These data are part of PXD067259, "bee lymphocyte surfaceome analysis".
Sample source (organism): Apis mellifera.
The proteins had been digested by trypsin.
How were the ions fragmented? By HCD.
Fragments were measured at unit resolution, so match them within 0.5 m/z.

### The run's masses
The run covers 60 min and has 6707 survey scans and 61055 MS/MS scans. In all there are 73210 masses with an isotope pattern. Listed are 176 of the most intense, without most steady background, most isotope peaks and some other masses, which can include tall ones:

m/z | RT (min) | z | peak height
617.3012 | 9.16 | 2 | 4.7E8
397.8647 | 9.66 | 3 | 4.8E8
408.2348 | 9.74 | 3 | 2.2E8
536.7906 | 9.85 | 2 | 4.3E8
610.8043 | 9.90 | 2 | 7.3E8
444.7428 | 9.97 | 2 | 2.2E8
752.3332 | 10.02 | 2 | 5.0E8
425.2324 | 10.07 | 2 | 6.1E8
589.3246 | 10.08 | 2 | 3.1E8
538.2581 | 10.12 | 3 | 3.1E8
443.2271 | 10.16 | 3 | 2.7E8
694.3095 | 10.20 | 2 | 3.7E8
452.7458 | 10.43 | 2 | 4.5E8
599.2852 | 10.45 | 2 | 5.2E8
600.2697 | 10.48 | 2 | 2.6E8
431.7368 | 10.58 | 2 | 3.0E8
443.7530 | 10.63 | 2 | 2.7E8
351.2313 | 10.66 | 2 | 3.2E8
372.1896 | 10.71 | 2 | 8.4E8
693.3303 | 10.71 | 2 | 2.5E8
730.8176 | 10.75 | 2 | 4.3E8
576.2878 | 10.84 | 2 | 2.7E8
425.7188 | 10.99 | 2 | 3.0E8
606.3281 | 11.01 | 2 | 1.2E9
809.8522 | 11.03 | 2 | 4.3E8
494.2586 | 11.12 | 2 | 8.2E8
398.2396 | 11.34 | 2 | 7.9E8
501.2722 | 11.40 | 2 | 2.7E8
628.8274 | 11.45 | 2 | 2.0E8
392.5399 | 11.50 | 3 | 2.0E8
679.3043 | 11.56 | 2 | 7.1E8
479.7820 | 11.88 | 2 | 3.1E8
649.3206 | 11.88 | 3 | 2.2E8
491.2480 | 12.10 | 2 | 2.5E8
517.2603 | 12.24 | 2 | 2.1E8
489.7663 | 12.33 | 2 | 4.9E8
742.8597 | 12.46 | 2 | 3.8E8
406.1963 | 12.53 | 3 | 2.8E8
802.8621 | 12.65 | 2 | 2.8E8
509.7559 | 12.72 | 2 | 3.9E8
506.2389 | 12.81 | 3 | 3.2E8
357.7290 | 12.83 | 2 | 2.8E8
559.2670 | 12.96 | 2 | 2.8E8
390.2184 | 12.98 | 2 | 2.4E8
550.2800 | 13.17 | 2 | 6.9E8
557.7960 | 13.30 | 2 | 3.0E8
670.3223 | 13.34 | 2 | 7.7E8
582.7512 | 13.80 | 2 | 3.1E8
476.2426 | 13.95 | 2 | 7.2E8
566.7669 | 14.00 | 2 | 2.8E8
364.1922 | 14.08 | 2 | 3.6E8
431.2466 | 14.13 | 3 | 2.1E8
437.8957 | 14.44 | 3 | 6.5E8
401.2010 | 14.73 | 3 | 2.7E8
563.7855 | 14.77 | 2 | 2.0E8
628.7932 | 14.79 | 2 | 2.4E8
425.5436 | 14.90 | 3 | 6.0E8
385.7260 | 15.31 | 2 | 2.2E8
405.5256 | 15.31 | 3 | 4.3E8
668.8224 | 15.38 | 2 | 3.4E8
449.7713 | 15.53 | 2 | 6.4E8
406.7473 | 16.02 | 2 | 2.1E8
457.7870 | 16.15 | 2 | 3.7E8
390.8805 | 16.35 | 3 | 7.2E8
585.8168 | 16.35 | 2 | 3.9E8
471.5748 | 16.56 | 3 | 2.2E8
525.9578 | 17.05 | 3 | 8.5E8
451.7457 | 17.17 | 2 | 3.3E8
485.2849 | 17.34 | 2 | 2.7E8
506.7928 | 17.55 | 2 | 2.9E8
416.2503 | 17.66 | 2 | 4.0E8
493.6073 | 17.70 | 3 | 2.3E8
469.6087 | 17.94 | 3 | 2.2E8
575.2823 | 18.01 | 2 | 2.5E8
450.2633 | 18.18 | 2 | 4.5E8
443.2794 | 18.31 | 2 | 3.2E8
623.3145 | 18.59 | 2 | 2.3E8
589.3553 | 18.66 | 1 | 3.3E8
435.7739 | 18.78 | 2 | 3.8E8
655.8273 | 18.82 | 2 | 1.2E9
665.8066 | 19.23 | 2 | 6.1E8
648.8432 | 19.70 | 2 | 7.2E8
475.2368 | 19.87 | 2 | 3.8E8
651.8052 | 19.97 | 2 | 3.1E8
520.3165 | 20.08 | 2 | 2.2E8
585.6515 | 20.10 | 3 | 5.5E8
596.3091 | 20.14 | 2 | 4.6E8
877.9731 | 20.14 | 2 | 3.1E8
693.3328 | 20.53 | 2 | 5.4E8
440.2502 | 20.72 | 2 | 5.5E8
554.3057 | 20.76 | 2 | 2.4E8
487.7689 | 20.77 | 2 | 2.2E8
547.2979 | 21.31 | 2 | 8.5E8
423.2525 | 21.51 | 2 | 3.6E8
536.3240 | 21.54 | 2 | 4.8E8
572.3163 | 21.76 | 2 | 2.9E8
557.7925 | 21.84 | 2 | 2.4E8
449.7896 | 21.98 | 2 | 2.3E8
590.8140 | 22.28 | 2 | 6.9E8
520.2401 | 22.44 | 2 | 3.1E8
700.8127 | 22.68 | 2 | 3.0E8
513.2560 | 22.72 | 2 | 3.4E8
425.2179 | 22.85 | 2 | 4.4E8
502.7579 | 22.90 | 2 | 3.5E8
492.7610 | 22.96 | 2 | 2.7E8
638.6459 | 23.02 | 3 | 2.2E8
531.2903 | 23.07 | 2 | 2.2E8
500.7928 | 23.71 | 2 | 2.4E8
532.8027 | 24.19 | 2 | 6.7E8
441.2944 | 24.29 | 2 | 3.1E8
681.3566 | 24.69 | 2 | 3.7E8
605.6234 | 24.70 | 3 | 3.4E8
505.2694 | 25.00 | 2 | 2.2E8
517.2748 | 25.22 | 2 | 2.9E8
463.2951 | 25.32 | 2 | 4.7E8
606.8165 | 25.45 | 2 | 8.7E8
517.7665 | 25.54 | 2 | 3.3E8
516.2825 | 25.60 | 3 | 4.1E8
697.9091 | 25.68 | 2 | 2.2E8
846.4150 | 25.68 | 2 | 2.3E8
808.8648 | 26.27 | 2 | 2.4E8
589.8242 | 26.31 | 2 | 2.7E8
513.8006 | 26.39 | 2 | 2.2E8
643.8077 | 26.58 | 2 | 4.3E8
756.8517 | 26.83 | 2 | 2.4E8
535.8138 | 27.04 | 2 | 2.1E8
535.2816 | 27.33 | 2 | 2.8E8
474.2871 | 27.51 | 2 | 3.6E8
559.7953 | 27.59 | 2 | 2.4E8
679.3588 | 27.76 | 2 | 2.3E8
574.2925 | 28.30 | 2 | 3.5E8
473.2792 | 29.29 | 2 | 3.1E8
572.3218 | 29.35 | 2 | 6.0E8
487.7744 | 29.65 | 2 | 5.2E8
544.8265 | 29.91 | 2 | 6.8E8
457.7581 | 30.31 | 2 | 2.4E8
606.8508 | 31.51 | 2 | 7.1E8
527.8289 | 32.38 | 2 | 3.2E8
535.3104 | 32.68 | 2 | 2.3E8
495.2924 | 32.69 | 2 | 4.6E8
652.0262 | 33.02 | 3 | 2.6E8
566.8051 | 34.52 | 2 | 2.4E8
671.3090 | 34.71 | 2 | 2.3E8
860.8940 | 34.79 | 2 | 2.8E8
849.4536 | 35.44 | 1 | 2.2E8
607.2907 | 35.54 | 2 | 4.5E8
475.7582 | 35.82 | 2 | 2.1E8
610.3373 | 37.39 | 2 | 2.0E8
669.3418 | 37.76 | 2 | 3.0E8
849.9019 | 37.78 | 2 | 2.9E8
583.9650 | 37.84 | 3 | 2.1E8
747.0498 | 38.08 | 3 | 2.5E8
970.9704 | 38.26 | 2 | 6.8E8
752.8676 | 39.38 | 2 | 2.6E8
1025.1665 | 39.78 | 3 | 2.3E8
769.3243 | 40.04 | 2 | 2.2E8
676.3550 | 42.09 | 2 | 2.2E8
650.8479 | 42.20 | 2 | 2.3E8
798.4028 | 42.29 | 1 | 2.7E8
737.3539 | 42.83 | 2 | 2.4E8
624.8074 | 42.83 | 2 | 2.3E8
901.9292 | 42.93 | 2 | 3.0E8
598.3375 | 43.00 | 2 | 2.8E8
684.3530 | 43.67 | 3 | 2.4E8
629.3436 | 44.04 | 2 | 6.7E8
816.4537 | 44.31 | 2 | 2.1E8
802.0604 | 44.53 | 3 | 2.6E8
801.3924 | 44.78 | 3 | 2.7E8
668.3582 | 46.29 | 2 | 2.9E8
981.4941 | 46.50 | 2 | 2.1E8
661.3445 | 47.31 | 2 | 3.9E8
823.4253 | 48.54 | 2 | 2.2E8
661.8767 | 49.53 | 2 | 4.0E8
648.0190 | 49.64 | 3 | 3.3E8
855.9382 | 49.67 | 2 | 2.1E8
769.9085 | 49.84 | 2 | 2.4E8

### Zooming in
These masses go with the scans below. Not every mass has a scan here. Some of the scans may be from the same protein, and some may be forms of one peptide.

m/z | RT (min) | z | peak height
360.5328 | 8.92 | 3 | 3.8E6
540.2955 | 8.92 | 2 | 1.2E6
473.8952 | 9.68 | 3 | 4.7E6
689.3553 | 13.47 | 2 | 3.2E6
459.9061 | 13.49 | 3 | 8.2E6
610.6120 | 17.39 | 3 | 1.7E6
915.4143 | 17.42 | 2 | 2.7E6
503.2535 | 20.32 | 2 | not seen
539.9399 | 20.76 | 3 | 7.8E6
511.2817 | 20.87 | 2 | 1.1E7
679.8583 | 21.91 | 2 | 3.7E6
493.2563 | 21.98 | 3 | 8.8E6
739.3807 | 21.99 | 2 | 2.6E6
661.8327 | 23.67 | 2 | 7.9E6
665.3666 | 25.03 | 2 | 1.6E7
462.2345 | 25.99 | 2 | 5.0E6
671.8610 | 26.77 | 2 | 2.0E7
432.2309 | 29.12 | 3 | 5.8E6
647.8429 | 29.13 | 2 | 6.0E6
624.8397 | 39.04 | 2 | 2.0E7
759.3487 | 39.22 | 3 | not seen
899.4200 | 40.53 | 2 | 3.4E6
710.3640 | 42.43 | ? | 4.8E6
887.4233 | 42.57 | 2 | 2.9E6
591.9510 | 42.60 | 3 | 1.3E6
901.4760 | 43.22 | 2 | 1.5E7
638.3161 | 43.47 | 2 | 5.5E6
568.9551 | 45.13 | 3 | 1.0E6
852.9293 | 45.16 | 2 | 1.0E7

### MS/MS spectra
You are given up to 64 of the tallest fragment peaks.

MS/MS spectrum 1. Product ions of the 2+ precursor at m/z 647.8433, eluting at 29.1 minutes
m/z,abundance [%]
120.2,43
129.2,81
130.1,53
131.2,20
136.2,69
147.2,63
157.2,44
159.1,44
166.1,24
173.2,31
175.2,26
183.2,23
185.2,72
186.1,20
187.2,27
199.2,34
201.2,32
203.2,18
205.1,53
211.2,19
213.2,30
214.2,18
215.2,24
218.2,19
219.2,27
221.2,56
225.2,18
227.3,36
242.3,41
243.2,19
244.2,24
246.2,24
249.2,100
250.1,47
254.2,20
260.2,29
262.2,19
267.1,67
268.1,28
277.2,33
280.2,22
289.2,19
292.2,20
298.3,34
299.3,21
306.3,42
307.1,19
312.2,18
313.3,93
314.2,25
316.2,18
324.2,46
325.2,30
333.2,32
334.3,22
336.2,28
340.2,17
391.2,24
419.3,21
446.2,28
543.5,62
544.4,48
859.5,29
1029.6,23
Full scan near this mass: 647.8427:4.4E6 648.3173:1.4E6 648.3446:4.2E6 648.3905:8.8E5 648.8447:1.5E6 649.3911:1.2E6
Assignment: EHGIWEPLSVK 99%
Ion assignments: 147.2 y1, 246.2 y2, 333.2 y3, 446.2 y4, 543.5 y5, 267.1 b2, 324.2 b3, 312.2 b5^2, 129.2 y1-H2O, 316.2 y3-NH3, 249.2 b2-H2O, 419.3 b4-H2O, 159.1 imm(W)

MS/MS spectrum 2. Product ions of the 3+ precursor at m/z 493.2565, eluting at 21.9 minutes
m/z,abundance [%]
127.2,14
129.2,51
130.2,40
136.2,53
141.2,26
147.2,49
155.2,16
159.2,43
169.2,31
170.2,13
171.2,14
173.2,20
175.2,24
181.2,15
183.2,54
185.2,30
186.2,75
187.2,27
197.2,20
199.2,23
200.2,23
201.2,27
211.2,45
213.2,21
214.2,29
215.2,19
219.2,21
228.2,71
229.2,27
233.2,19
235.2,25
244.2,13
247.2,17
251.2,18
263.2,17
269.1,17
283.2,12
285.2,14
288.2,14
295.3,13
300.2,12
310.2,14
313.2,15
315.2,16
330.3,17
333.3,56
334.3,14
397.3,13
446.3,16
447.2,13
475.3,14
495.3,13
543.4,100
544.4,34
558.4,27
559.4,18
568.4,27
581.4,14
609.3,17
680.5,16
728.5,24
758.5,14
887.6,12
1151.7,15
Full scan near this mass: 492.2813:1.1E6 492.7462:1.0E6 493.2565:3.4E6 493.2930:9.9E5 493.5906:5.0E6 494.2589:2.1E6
Assignment: INVNGDNAHPLWK 99%
Ion assignments: 147.2 y1, 333.3 y2, 446.3 y3, 543.4 y4, 680.5 y5, 1151.7 y10, 228.2 b2, 129.2 y1-H2O, 315.2 y2-H2O, 211.2 b2-NH3, 310.2 b3-NH3, 200.2 a2, 159.2 imm(W), 544.4 y4 13C

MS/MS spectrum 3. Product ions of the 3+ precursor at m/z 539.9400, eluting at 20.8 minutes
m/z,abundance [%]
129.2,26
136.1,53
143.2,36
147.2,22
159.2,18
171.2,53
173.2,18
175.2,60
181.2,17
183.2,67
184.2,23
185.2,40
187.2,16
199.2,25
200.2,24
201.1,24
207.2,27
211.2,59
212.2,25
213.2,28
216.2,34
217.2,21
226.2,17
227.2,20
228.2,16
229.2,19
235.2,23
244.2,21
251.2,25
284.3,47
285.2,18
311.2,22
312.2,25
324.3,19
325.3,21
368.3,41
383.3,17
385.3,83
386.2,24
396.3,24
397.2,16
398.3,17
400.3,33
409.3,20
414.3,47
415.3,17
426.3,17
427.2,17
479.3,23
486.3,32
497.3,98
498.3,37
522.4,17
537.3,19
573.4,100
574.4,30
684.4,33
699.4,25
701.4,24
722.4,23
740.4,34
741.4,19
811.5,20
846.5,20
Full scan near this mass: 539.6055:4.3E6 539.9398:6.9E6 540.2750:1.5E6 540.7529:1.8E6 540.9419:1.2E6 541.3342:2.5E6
Assignment: EFHLGSSASQSTPIR as its M+1 isotope 98%
Ion assignments: 175.2 y1, 385.3 y3, 486.3 y4, 573.4 y5, 701.4 y6, 414.3 b3, 396.3 b3-H2O, 574.4 y5 13C

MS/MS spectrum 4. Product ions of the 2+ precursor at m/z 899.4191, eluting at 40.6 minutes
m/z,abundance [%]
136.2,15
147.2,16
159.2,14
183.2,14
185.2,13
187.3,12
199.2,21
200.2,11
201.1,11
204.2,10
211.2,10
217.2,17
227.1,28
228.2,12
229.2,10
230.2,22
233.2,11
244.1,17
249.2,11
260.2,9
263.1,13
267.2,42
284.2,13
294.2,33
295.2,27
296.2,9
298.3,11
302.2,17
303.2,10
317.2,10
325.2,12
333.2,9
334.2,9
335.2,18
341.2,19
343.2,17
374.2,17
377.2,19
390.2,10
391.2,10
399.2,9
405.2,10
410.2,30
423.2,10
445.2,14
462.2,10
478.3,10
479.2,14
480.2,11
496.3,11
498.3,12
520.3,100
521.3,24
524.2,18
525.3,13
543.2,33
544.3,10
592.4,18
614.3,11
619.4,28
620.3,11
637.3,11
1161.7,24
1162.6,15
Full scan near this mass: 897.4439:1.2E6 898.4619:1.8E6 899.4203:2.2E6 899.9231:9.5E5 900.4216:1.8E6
Assignment: FFDNLPENSDVPEFK 99%
Ion assignments: 147.2 y1, 294.2 y2, 423.2 y3, 520.3 y4, 1161.7 y10, 295.2 b2, 410.2 b3, 524.2 b4, 637.3 b5, 267.2 a2, 496.3 a4, 619.4 y5 or b5-H2O, 521.3 y4 13C, 1162.6 y10 13C

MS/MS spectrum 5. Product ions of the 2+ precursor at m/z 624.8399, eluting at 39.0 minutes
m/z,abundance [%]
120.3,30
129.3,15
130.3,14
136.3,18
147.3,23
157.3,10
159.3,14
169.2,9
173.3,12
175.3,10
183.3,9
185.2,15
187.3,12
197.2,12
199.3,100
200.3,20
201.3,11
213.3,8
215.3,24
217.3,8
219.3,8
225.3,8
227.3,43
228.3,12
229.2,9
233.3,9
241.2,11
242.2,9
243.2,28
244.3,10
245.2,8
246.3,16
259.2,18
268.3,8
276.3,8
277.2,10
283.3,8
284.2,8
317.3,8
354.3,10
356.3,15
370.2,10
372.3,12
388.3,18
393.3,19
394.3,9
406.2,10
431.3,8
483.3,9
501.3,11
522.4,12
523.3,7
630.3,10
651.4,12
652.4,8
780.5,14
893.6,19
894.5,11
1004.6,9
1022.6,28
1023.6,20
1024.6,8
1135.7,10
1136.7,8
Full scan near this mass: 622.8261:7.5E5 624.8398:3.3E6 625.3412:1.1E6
Assignment: ILELEEEFVK 99%
Ion assignments: 147.3 y1, 246.3 y2, 393.3 y3, 522.4 y4, 651.4 y5, 780.5 y6, 893.6 y7, 1022.6 y8, 1135.7 y9, 227.3 b2, 356.3 b3, 317.3 y5-H2O^2, 1004.6 y8-H2O, 199.3 a2, 120.3 imm(F), 894.5 y7 13C, 1023.6 y8 13C, 1136.7 y9 13C

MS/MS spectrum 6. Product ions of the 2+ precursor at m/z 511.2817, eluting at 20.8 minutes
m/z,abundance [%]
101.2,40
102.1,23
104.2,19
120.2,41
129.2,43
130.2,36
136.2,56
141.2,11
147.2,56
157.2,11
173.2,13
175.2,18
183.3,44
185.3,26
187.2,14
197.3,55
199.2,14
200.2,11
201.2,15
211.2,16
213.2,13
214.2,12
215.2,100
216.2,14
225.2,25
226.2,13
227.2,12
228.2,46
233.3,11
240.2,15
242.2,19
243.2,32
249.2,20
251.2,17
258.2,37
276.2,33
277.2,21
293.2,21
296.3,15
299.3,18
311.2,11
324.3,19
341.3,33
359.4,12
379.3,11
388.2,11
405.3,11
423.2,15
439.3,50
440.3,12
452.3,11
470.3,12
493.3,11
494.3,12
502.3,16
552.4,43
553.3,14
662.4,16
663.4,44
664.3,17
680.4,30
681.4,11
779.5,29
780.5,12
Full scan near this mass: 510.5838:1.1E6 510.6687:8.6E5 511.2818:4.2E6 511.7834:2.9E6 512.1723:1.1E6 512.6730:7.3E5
Assignment: ELVQLYEK 99%
Ion assignments: 147.2 y1, 276.2 y2, 439.3 y3, 552.4 y4, 680.4 y5, 779.5 y6, 243.2 b2, 470.3 b4, 129.2 y1-H2O, 662.4 y5-H2O, 225.2 b2-H2O, 324.3 b3-H2O, 452.3 b4-H2O, 215.2 a2, 502.3 precursor-H2O^2, 136.2 imm(Y), 440.3 y3 13C, 553.3 y4 13C, 681.4 y5 13C, 780.5 y6 13C

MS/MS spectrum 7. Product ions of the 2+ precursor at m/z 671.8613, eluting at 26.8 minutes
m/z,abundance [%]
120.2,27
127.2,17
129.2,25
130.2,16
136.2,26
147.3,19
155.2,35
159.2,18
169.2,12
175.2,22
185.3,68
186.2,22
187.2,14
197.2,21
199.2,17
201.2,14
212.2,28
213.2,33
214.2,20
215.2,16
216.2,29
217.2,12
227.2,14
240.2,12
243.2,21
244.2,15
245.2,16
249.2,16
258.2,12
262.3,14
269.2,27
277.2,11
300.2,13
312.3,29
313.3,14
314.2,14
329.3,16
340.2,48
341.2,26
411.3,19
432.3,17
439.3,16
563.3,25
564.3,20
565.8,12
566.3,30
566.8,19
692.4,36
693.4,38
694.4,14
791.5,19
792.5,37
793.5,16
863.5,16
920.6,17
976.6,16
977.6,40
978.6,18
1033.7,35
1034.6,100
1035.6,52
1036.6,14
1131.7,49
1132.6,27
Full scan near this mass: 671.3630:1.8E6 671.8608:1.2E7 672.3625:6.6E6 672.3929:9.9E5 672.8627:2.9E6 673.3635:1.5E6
Assignment: LVPGGGAVEMAVSR 99%
Ion assignments: 175.2 y1, 262.3 y2, 432.3 y4, 563.3 y5, 692.4 y6, 791.5 y7, 976.6 y10, 1033.7 y11, 213.2 b2, 185.3 a2

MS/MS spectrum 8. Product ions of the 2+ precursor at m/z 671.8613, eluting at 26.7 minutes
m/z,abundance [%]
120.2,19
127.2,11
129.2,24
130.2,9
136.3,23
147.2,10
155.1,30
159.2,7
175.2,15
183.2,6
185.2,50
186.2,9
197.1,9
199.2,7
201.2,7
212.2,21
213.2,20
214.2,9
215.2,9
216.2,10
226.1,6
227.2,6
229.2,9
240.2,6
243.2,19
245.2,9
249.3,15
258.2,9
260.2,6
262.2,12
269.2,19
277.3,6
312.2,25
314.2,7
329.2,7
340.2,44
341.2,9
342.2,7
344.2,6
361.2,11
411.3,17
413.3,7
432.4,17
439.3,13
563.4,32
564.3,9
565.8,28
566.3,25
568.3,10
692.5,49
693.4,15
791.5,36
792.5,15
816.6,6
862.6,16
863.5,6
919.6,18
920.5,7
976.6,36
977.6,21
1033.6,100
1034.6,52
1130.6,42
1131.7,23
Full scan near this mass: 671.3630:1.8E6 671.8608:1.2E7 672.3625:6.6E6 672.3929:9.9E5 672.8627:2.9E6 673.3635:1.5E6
The same precursor as scan 7 and at about the same time. Shared peaks include scan 7's y1, y2, y4, y5, y6, y7, y10 and y11.
Assignment: LVPGGGAVEMAVSR 99%
Ion assignments: 175.2 y1, 262.2 y2, 361.2 y3, 432.4 y4, 563.4 y5, 692.5 y6, 791.5 y7, 862.6 y8, 919.6 y9, 976.6 y10, 1033.6 y11, 1130.6 y12, 565.8 y12^2, 213.2 b2, 245.2 y2-NH3, 344.2 y3-NH3, 185.2 a2, 564.3 y5 13C, 693.4 y6 13C, 792.5 y7 13C, 863.5 y8 13C, 920.5 y9 13C, 977.6 y10 13C, 1034.6 y11 13C, 1131.7 y12 13C

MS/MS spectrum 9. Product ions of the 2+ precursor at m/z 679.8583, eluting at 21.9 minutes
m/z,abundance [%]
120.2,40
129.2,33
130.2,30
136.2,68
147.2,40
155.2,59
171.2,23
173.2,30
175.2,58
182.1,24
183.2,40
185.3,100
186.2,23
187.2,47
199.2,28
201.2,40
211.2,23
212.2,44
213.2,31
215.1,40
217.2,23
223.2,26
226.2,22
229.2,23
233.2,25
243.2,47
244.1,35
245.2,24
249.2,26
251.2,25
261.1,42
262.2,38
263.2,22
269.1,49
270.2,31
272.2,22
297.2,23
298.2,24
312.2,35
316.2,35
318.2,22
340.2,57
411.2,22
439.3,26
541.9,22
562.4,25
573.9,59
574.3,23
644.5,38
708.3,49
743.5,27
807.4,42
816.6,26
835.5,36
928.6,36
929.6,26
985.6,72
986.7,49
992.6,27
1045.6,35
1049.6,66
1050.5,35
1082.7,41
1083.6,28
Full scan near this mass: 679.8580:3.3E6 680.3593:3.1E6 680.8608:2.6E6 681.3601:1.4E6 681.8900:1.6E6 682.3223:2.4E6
Relative to scan 7, this peptide measures about 15.99 Da heavier. Shared peaks include that scan's y1 and y2. Shifted by that mass: scan 7's y6 to 708.3, y7 to 807.4, y10 to 992.6, y11 to 1049.6.
Assignment: LVPGGGAVEM(+15.99)AVSR 99%
Ion assignments: 175.2 y1, 262.2 y2, 708.3 y6, 807.4 y7, 992.6 y10, 1049.6 y11, 573.9 y12^2, 562.4 y5-NH3, 185.3 a2, 1050.5 y11 13C

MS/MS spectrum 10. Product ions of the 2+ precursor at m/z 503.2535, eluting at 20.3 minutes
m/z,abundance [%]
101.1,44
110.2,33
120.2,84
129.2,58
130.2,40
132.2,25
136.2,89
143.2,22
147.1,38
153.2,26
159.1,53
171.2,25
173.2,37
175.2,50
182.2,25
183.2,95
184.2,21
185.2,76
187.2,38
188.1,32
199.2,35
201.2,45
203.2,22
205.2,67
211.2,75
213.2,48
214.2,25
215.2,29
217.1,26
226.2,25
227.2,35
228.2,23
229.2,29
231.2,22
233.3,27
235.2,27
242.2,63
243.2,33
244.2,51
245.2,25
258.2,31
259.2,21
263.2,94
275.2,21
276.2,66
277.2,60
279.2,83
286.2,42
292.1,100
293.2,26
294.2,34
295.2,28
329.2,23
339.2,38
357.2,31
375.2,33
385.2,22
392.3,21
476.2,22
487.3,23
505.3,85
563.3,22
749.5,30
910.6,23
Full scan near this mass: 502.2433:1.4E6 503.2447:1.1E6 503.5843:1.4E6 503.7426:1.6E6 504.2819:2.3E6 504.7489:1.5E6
Assignment: QNNYEIPK 85%
Ion assignments: 147.1 y1, 244.2 y2, 101.1 a1, 215.2 a2, 329.2 a3, 226.2 b2-NH3 or y2-H2O, 339.2 y3-H2O or b3-H2O, 357.2 y3 or b3, 136.2 imm(Y)

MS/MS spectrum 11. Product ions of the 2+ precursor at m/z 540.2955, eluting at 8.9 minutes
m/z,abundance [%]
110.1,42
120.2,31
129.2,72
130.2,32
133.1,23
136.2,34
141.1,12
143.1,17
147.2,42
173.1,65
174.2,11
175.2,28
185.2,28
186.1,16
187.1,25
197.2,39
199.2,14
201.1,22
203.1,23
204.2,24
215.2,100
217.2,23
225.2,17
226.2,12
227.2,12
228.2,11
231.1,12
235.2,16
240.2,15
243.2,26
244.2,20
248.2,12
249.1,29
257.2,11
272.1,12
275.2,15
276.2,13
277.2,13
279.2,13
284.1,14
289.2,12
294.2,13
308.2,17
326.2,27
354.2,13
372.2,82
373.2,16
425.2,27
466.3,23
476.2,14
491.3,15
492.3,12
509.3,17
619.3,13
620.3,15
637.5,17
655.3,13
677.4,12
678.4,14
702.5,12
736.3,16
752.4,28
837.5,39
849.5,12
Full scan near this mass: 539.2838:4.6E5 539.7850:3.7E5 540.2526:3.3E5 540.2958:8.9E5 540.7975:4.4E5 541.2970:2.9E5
Assignment: EITVQHPAGK 99%
Ion assignments: 147.2 y1, 204.2 y2, 275.2 y3, 372.2 y4, 509.3 y5, 637.5 y6, 736.3 y7, 837.5 y8, 243.2 b2, 129.2 y1-H2O, 187.1 y2-NH3, 257.2 y3-H2O, 620.3 y6-NH3, 225.2 b2-H2O, 326.2 b3-H2O, 425.2 b4-H2O, 215.2 a2, 110.1 imm(H), 373.2 y4 13C

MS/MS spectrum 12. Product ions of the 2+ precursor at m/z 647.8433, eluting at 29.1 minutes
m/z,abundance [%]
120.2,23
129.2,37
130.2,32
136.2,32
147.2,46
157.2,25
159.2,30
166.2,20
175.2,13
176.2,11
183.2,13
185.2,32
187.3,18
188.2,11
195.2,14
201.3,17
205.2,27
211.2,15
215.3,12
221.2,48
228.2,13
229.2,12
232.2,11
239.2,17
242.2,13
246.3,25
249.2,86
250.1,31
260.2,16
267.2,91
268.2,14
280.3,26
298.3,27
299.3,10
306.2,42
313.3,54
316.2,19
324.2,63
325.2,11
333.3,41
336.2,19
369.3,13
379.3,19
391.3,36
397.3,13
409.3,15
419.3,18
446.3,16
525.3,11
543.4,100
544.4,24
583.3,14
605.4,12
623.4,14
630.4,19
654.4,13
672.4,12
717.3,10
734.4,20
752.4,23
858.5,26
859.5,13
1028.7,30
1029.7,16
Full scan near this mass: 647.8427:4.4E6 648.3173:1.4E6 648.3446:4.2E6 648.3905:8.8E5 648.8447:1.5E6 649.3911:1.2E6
The same precursor as scan 1 and at about the same time. Shared peaks include that scan's b2, b3, y1, y2, y3, y4 and y5.
Assignment: EHGIWEPLSVK 99%
Ion assignments: 147.2 y1, 246.3 y2, 333.3 y3, 446.3 y4, 543.4 y5, 672.4 y6, 858.5 y7, 1028.7 y9, 267.2 b2, 324.2 b3, 623.4 b5, 752.4 b6, 129.2 y1-H2O, 228.2 y2-H2O, 316.2 y3-NH3, 654.4 y6-H2O, 249.2 b2-H2O, 306.2 b3-H2O, 419.3 b4-H2O, 605.4 b5-H2O, 734.4 b6-H2O, 239.2 a2, 409.3 a4, 159.2 imm(W), 544.4 y5 13C, 859.5 y7 13C, 1029.7 y9 13C

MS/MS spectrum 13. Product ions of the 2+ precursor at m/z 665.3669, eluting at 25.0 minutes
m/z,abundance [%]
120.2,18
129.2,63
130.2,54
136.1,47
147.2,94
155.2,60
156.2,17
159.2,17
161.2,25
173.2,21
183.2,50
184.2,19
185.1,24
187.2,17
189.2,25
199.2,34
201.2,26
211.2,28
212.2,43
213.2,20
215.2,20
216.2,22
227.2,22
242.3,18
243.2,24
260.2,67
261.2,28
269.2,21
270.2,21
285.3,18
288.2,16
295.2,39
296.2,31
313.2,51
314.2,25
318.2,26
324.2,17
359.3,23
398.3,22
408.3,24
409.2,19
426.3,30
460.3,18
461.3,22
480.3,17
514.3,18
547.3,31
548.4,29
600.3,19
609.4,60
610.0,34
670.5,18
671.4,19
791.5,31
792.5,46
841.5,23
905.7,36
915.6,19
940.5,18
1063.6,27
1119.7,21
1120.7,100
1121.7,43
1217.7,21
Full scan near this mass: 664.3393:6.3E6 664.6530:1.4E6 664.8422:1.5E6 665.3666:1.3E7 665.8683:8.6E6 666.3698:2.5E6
Assignment: IPGGTIEDSTVLK 99%
Ion assignments: 147.2 y1, 260.2 y2, 359.3 y3, 460.3 y4, 547.3 y5, 791.5 y7, 1119.7 y11, 211.2 b2, 426.3 b5, 129.2 y1-H2O, 242.3 y2-H2O, 243.2 y2-NH3, 408.3 b5-H2O, 183.2 a2, 398.3 a5

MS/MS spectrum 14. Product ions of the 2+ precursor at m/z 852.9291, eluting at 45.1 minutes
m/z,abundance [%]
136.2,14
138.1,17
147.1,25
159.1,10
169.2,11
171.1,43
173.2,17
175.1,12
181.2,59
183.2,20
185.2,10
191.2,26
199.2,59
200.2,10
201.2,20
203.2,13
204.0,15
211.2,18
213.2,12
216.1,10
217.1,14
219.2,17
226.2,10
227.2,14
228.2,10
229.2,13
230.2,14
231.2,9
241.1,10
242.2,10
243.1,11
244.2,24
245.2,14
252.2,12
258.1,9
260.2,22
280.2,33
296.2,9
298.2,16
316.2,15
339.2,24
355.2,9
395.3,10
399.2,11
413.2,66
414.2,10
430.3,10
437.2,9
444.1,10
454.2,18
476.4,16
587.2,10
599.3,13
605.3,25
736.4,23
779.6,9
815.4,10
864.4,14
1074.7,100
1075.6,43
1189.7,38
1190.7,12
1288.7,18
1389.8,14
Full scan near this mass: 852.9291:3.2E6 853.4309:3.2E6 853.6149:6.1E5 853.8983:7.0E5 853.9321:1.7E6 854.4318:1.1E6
Assignment: FAPTVDPLQMESELK 99%
Ion assignments: 147.1 y1, 260.2 y2, 476.4 y4, 605.3 y5, 736.4 y6, 864.4 y7, 1074.7 y9, 1189.7 y10, 1288.7 y11, 1389.8 y12, 779.6 y14^2, 219.2 b2, 316.2 b3, 242.2 y2-H2O, 201.2 b2-H2O, 298.2 b3-H2O, 399.2 b4-H2O, 191.2 a2, 1075.6 y9 13C, 1190.7 y10 13C

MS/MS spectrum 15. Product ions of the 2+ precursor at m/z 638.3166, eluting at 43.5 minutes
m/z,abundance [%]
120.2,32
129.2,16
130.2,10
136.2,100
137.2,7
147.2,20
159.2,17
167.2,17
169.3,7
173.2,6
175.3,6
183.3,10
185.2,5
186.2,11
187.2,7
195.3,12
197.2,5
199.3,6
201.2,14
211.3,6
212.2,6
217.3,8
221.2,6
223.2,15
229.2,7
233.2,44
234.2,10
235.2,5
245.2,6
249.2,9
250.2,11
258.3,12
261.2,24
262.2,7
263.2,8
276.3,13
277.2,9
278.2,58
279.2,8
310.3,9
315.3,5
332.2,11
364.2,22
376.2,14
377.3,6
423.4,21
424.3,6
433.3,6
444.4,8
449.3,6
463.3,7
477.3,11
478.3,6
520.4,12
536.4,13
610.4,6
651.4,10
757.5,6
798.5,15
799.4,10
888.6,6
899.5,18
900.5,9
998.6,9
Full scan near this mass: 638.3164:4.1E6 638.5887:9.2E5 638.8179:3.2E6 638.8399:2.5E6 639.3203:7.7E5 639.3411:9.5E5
Assignment: YNVTFDLFEK 99%
Ion assignments: 147.2 y1, 276.3 y2, 423.4 y3, 536.4 y4, 651.4 y5, 798.5 y6, 899.5 y7, 998.6 y8, 278.2 b2, 377.3 b3, 478.3 b4, 129.2 y1-H2O, 258.3 y2-H2O, 261.2 b2-NH3, 250.2 a2, 120.2 imm(F), 424.3 y3 13C, 799.4 y6 13C, 900.5 y7 13C

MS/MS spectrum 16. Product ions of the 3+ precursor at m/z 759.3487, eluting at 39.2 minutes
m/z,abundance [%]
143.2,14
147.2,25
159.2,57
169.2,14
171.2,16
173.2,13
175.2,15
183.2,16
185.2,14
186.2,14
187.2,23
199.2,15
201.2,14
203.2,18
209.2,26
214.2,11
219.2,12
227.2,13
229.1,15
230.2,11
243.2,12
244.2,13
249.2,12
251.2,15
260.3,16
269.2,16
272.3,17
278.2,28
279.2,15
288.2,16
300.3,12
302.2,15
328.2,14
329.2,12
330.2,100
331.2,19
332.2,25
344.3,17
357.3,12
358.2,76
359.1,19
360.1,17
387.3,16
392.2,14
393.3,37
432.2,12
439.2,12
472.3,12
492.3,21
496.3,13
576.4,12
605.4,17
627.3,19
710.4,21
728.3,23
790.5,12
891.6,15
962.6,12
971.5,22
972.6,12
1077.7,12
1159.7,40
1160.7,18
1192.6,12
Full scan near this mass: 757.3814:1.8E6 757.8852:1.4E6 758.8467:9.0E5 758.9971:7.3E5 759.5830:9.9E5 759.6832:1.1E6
Assignment: HATEGMTWGIDGETGQLVDMK 99%
Ion assignments: 147.2 y1, 278.2 y2, 393.3 y3, 492.3 y4, 605.4 y5, 790.5 y7, 891.6 y8, 1077.7 y10, 1192.6 y11, 209.2 b2, 439.2 b4, 496.3 b5, 627.3 b6, 728.3 b7, 971.5 b9, 159.2 imm(W), 972.6 b9 13C

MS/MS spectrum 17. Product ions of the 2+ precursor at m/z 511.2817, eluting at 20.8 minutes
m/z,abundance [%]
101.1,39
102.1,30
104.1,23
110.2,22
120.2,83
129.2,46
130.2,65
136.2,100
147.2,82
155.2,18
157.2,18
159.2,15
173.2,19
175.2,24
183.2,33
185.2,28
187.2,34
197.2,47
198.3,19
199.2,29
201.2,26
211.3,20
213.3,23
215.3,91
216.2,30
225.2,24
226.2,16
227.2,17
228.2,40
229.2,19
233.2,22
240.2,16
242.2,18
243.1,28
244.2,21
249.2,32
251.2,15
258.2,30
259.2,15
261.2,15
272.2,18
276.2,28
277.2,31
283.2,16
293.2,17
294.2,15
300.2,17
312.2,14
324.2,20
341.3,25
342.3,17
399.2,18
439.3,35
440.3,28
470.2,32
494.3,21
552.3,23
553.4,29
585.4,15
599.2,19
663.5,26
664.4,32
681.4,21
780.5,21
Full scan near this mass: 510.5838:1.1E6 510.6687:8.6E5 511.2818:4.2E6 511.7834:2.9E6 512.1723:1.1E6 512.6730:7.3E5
Same precursor as scan 6 and at about the same time. The peaks in common include that scan's b2, b4, y1, y2, y3 and y4.
Assignment: ELVQLYEK 99%
Ion assignments: 147.2 y1, 276.2 y2, 439.3 y3, 552.3 y4, 243.1 b2, 342.3 b3, 470.2 b4, 129.2 y1-H2O, 258.2 y2-H2O, 225.2 b2-H2O, 324.2 b3-H2O, 215.3 a2, 136.2 imm(Y)

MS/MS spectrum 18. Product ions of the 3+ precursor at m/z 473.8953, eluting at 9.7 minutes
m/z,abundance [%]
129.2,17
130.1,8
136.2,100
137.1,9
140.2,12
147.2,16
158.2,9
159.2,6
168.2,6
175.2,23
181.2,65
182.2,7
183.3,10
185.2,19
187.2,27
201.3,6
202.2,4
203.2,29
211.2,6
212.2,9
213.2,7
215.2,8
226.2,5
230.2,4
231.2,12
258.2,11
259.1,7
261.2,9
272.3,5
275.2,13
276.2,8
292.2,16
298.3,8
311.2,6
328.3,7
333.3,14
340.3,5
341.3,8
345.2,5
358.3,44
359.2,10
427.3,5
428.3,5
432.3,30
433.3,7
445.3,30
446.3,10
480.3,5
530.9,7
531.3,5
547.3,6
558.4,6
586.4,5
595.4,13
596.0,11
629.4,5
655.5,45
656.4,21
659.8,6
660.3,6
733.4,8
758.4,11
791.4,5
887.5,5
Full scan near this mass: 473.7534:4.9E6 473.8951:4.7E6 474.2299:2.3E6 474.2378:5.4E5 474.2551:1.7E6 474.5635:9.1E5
Assignment: TEELRDEDVGTR 99%
Ion assignments: 175.2 y1, 333.3 y3, 432.3 y4, 547.3 y5, 791.4 y7, 530.9 y9^2, 595.4 y10^2, 659.8 y11^2, 231.2 b2, 629.4 b5, 158.2 y1-NH3, 258.2 y2-H2O, 203.2 a2, 445.3 a4, 433.3 y4 13C

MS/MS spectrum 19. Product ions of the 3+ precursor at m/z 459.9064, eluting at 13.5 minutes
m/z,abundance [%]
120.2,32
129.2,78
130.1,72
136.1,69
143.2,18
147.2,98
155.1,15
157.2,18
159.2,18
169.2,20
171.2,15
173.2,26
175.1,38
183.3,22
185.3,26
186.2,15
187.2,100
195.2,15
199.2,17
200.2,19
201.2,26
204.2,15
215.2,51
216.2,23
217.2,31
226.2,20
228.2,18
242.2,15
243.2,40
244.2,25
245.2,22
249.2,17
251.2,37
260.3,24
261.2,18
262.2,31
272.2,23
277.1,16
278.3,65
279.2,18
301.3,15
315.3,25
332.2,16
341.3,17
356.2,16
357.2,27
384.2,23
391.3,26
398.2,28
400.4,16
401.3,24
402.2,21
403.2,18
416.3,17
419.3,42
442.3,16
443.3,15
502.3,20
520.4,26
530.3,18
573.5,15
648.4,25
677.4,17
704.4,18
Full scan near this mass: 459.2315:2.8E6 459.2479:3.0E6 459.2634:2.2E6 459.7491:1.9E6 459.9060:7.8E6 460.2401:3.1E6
Assignment: KGESQTNIEIMK 99%
Ion assignments: 147.2 y1, 278.3 y2, 391.3 y3, 520.4 y4, 315.3 b3, 530.3 b5, 129.2 y1-H2O, 169.2 b2-NH3, 384.2 b4-H2O

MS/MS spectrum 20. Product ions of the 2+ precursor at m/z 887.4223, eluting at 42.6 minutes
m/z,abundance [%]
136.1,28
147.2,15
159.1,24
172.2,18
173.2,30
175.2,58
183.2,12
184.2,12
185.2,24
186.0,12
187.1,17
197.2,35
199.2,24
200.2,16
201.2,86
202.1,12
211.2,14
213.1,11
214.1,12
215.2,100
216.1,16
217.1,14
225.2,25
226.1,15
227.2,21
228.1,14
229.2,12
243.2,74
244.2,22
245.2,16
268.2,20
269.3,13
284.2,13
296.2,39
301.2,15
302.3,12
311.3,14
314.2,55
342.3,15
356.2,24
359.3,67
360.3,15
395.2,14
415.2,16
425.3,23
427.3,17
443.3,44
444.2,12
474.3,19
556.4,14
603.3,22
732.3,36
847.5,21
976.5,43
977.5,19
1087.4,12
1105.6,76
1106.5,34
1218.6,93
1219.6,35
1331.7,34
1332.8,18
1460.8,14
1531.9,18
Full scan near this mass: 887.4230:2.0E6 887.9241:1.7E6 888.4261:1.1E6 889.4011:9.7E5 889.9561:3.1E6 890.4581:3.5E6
Assignment: EIAEILEEDEEDALR 99%
Ion assignments: 175.2 y1, 359.3 y3, 474.3 y4, 603.3 y5, 732.3 y6, 847.5 y7, 976.5 y8, 1105.6 y9, 1218.6 y10, 1331.7 y11, 1460.8 y12, 1531.9 y13, 243.2 b2, 314.2 b3, 443.3 b4, 556.4 b5, 342.3 y3-NH3, 225.2 b2-H2O, 296.2 b3-H2O, 425.3 b4-H2O, 215.2 a2, 415.2 a4 or y7-H2O^2, 360.3 y3 13C, 444.2 b4 13C, 977.5 y8 13C, 1106.5 y9 13C, 1219.6 y10 13C, 1332.8 y11 13C

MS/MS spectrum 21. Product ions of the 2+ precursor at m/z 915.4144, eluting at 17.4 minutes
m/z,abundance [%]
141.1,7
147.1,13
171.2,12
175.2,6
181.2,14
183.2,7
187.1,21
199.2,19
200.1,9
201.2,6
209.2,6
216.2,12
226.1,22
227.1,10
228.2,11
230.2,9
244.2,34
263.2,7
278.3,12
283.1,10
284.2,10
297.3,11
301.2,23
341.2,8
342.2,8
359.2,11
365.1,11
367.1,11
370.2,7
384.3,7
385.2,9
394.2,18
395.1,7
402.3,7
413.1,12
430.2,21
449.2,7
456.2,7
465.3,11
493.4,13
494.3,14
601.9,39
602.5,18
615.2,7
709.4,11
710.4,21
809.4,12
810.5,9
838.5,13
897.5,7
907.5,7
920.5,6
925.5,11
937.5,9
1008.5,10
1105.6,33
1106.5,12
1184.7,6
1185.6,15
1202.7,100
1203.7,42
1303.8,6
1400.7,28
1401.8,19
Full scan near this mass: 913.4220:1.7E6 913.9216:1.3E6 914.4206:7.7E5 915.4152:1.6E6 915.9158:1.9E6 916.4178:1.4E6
Assignment: ADNEPTPPAQVSEESMK 99%
Ion assignments: 147.1 y1, 278.3 y2, 365.1 y3, 494.3 y4, 710.4 y6, 809.4 y7, 937.5 y8, 1008.5 y9, 1105.6 y10, 1202.7 y11, 601.9 y11^2, 1303.8 y12, 1400.7 y13, 187.1 b2, 301.2 b3, 430.2 b4, 920.5 y8-NH3, 1184.7 y11-H2O, 1185.6 y11-NH3, 283.1 b3-H2O, 413.1 b4-NH3, 402.3 a4, 1106.5 y10 13C, 1203.7 y11 13C, 1401.8 y13 13C

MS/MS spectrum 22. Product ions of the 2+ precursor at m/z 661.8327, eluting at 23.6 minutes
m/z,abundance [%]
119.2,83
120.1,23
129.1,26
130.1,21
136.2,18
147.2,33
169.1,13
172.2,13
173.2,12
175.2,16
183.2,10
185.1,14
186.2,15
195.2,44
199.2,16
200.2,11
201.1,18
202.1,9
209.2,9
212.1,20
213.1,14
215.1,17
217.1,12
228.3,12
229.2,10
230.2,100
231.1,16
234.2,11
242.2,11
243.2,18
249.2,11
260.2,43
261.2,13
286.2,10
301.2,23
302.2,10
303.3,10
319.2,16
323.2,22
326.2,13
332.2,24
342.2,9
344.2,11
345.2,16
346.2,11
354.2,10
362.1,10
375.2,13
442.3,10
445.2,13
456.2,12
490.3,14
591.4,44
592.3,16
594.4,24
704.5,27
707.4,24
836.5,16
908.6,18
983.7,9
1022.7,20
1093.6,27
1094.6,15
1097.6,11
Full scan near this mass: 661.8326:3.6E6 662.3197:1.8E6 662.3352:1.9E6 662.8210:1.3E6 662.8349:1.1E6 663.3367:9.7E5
Assignment: TQANGFITDDIK 99%
Ion assignments: 147.2 y1, 260.2 y2, 375.2 y3, 490.3 y4, 591.4 y5, 704.5 y6, 908.6 y8, 1022.7 y9, 1093.6 y10, 230.2 b2, 301.2 b3, 129.1 y1-H2O, 242.2 y2-H2O, 212.1 b2-H2O, 120.1 imm(F), 592.3 y5 13C, 1094.6 y10 13C

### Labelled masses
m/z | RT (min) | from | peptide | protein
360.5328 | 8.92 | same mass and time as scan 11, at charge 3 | EITVQHPAGK | T-complex protein 1 subunit gamma (A0A7M7R5A6)
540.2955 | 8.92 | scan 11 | EITVQHPAGK | T-complex protein 1 subunit gamma (A0A7M7R5A6)
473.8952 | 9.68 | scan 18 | TEELRDEDVGTR | T-complex protein 1 subunit gamma (A0A7M7R5A6)
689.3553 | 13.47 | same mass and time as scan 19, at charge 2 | KGESQTNIEIMK | T-complex protein 1 subunit gamma (A0A7M7R5A6)
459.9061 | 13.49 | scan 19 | KGESQTNIEIMK | T-complex protein 1 subunit gamma (A0A7M7R5A6)
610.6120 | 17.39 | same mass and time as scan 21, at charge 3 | ADNEPTPPAQVSEESMK | T-complex protein 1 subunit gamma (A0A7M7R5A6)
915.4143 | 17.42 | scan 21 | ADNEPTPPAQVSEESMK | T-complex protein 1 subunit gamma (A0A7M7R5A6)
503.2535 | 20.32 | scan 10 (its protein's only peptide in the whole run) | QNNYEIPK | Uncharacterized protein LOC102656154 isoform X1 (A0A7M7IN78) (rests on one peptide)
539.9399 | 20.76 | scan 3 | EFHLGSSASQSTPIR as its M+1 isotope | Protein SET isoform X2 (A0A7M7LLX6)
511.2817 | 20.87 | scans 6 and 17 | ELVQLYEK | Glutathione peroxidase (A0A7M7L1N9)
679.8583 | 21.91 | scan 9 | LVPGGGAVEM(+15.99)AVSR | T-complex protein 1 subunit gamma (A0A7M7R5A6)
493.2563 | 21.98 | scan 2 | INVNGDNAHPLWK | Glutathione peroxidase (A0A7M7L1N9)
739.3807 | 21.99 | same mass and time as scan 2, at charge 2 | INVNGDNAHPLWK | Glutathione peroxidase (A0A7M7L1N9)
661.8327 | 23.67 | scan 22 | TQANGFITDDIK | Glutathione peroxidase (A0A7M7L1N9)
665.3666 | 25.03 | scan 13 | IPGGTIEDSTVLK | T-complex protein 1 subunit gamma (A0A7M7R5A6)
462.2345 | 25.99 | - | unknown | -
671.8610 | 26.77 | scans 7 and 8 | LVPGGGAVEMAVSR | T-complex protein 1 subunit gamma (A0A7M7R5A6)
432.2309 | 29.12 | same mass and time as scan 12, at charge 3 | EHGIWEPLSVK | T-complex protein 1 subunit gamma (A0A7M7R5A6)
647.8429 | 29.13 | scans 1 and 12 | EHGIWEPLSVK | T-complex protein 1 subunit gamma (A0A7M7R5A6)
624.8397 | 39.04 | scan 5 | ILELEEEFVK | T-complex protein 1 subunit gamma (A0A7M7R5A6)
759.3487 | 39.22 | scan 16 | HATEGMTWGIDGETGQLVDMK | T-complex protein 1 subunit gamma (A0A7M7R5A6)
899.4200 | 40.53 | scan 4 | FFDNLPENSDVPEFK | Small ribosomal subunit protein mS31 (A0A7M7IHA1)
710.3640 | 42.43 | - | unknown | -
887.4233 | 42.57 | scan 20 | EIAEILEEDEEDALR | Protein SET isoform X2 (A0A7M7LLX6)
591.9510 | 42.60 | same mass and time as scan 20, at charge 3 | EIAEILEEDEEDALR | Protein SET isoform X2 (A0A7M7LLX6)
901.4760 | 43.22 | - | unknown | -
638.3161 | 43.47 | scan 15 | YNVTFDLFEK | Glutathione peroxidase (A0A7M7L1N9)
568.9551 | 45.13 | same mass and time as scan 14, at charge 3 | FAPTVDPLQMESELK | Glutathione peroxidase (A0A7M7L1N9)
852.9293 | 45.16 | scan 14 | FAPTVDPLQMESELK | Glutathione peroxidase (A0A7M7L1N9)

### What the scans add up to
- Scans 1, 5, 7, 8, 9, 11, 12, 13, 16, 18, 19 and 21: 9 peptides of T-complex protein 1 subunit gamma (409296, A0A7M7R5A6). These scans cover residues 71-80, 207-219, 252-263, 270-279, 338-349, 410-423, 473-504 and 533-549 of its 550 residues.
- Scans 2, 6, 14, 15, 17 and 22: 5 peptides of Glutathione peroxidase (726269, A0A7M7L1N9). These scans cover residues 87-94, 129-151, 155-166 and 184-198 of its 201 residues.
- Scans 3 and 20: 2 peptides of Protein SET isoform X2 (LOC724665, A0A7M7LLX6). These scans cover residues 92-106 and 143-157 of its 311 residues.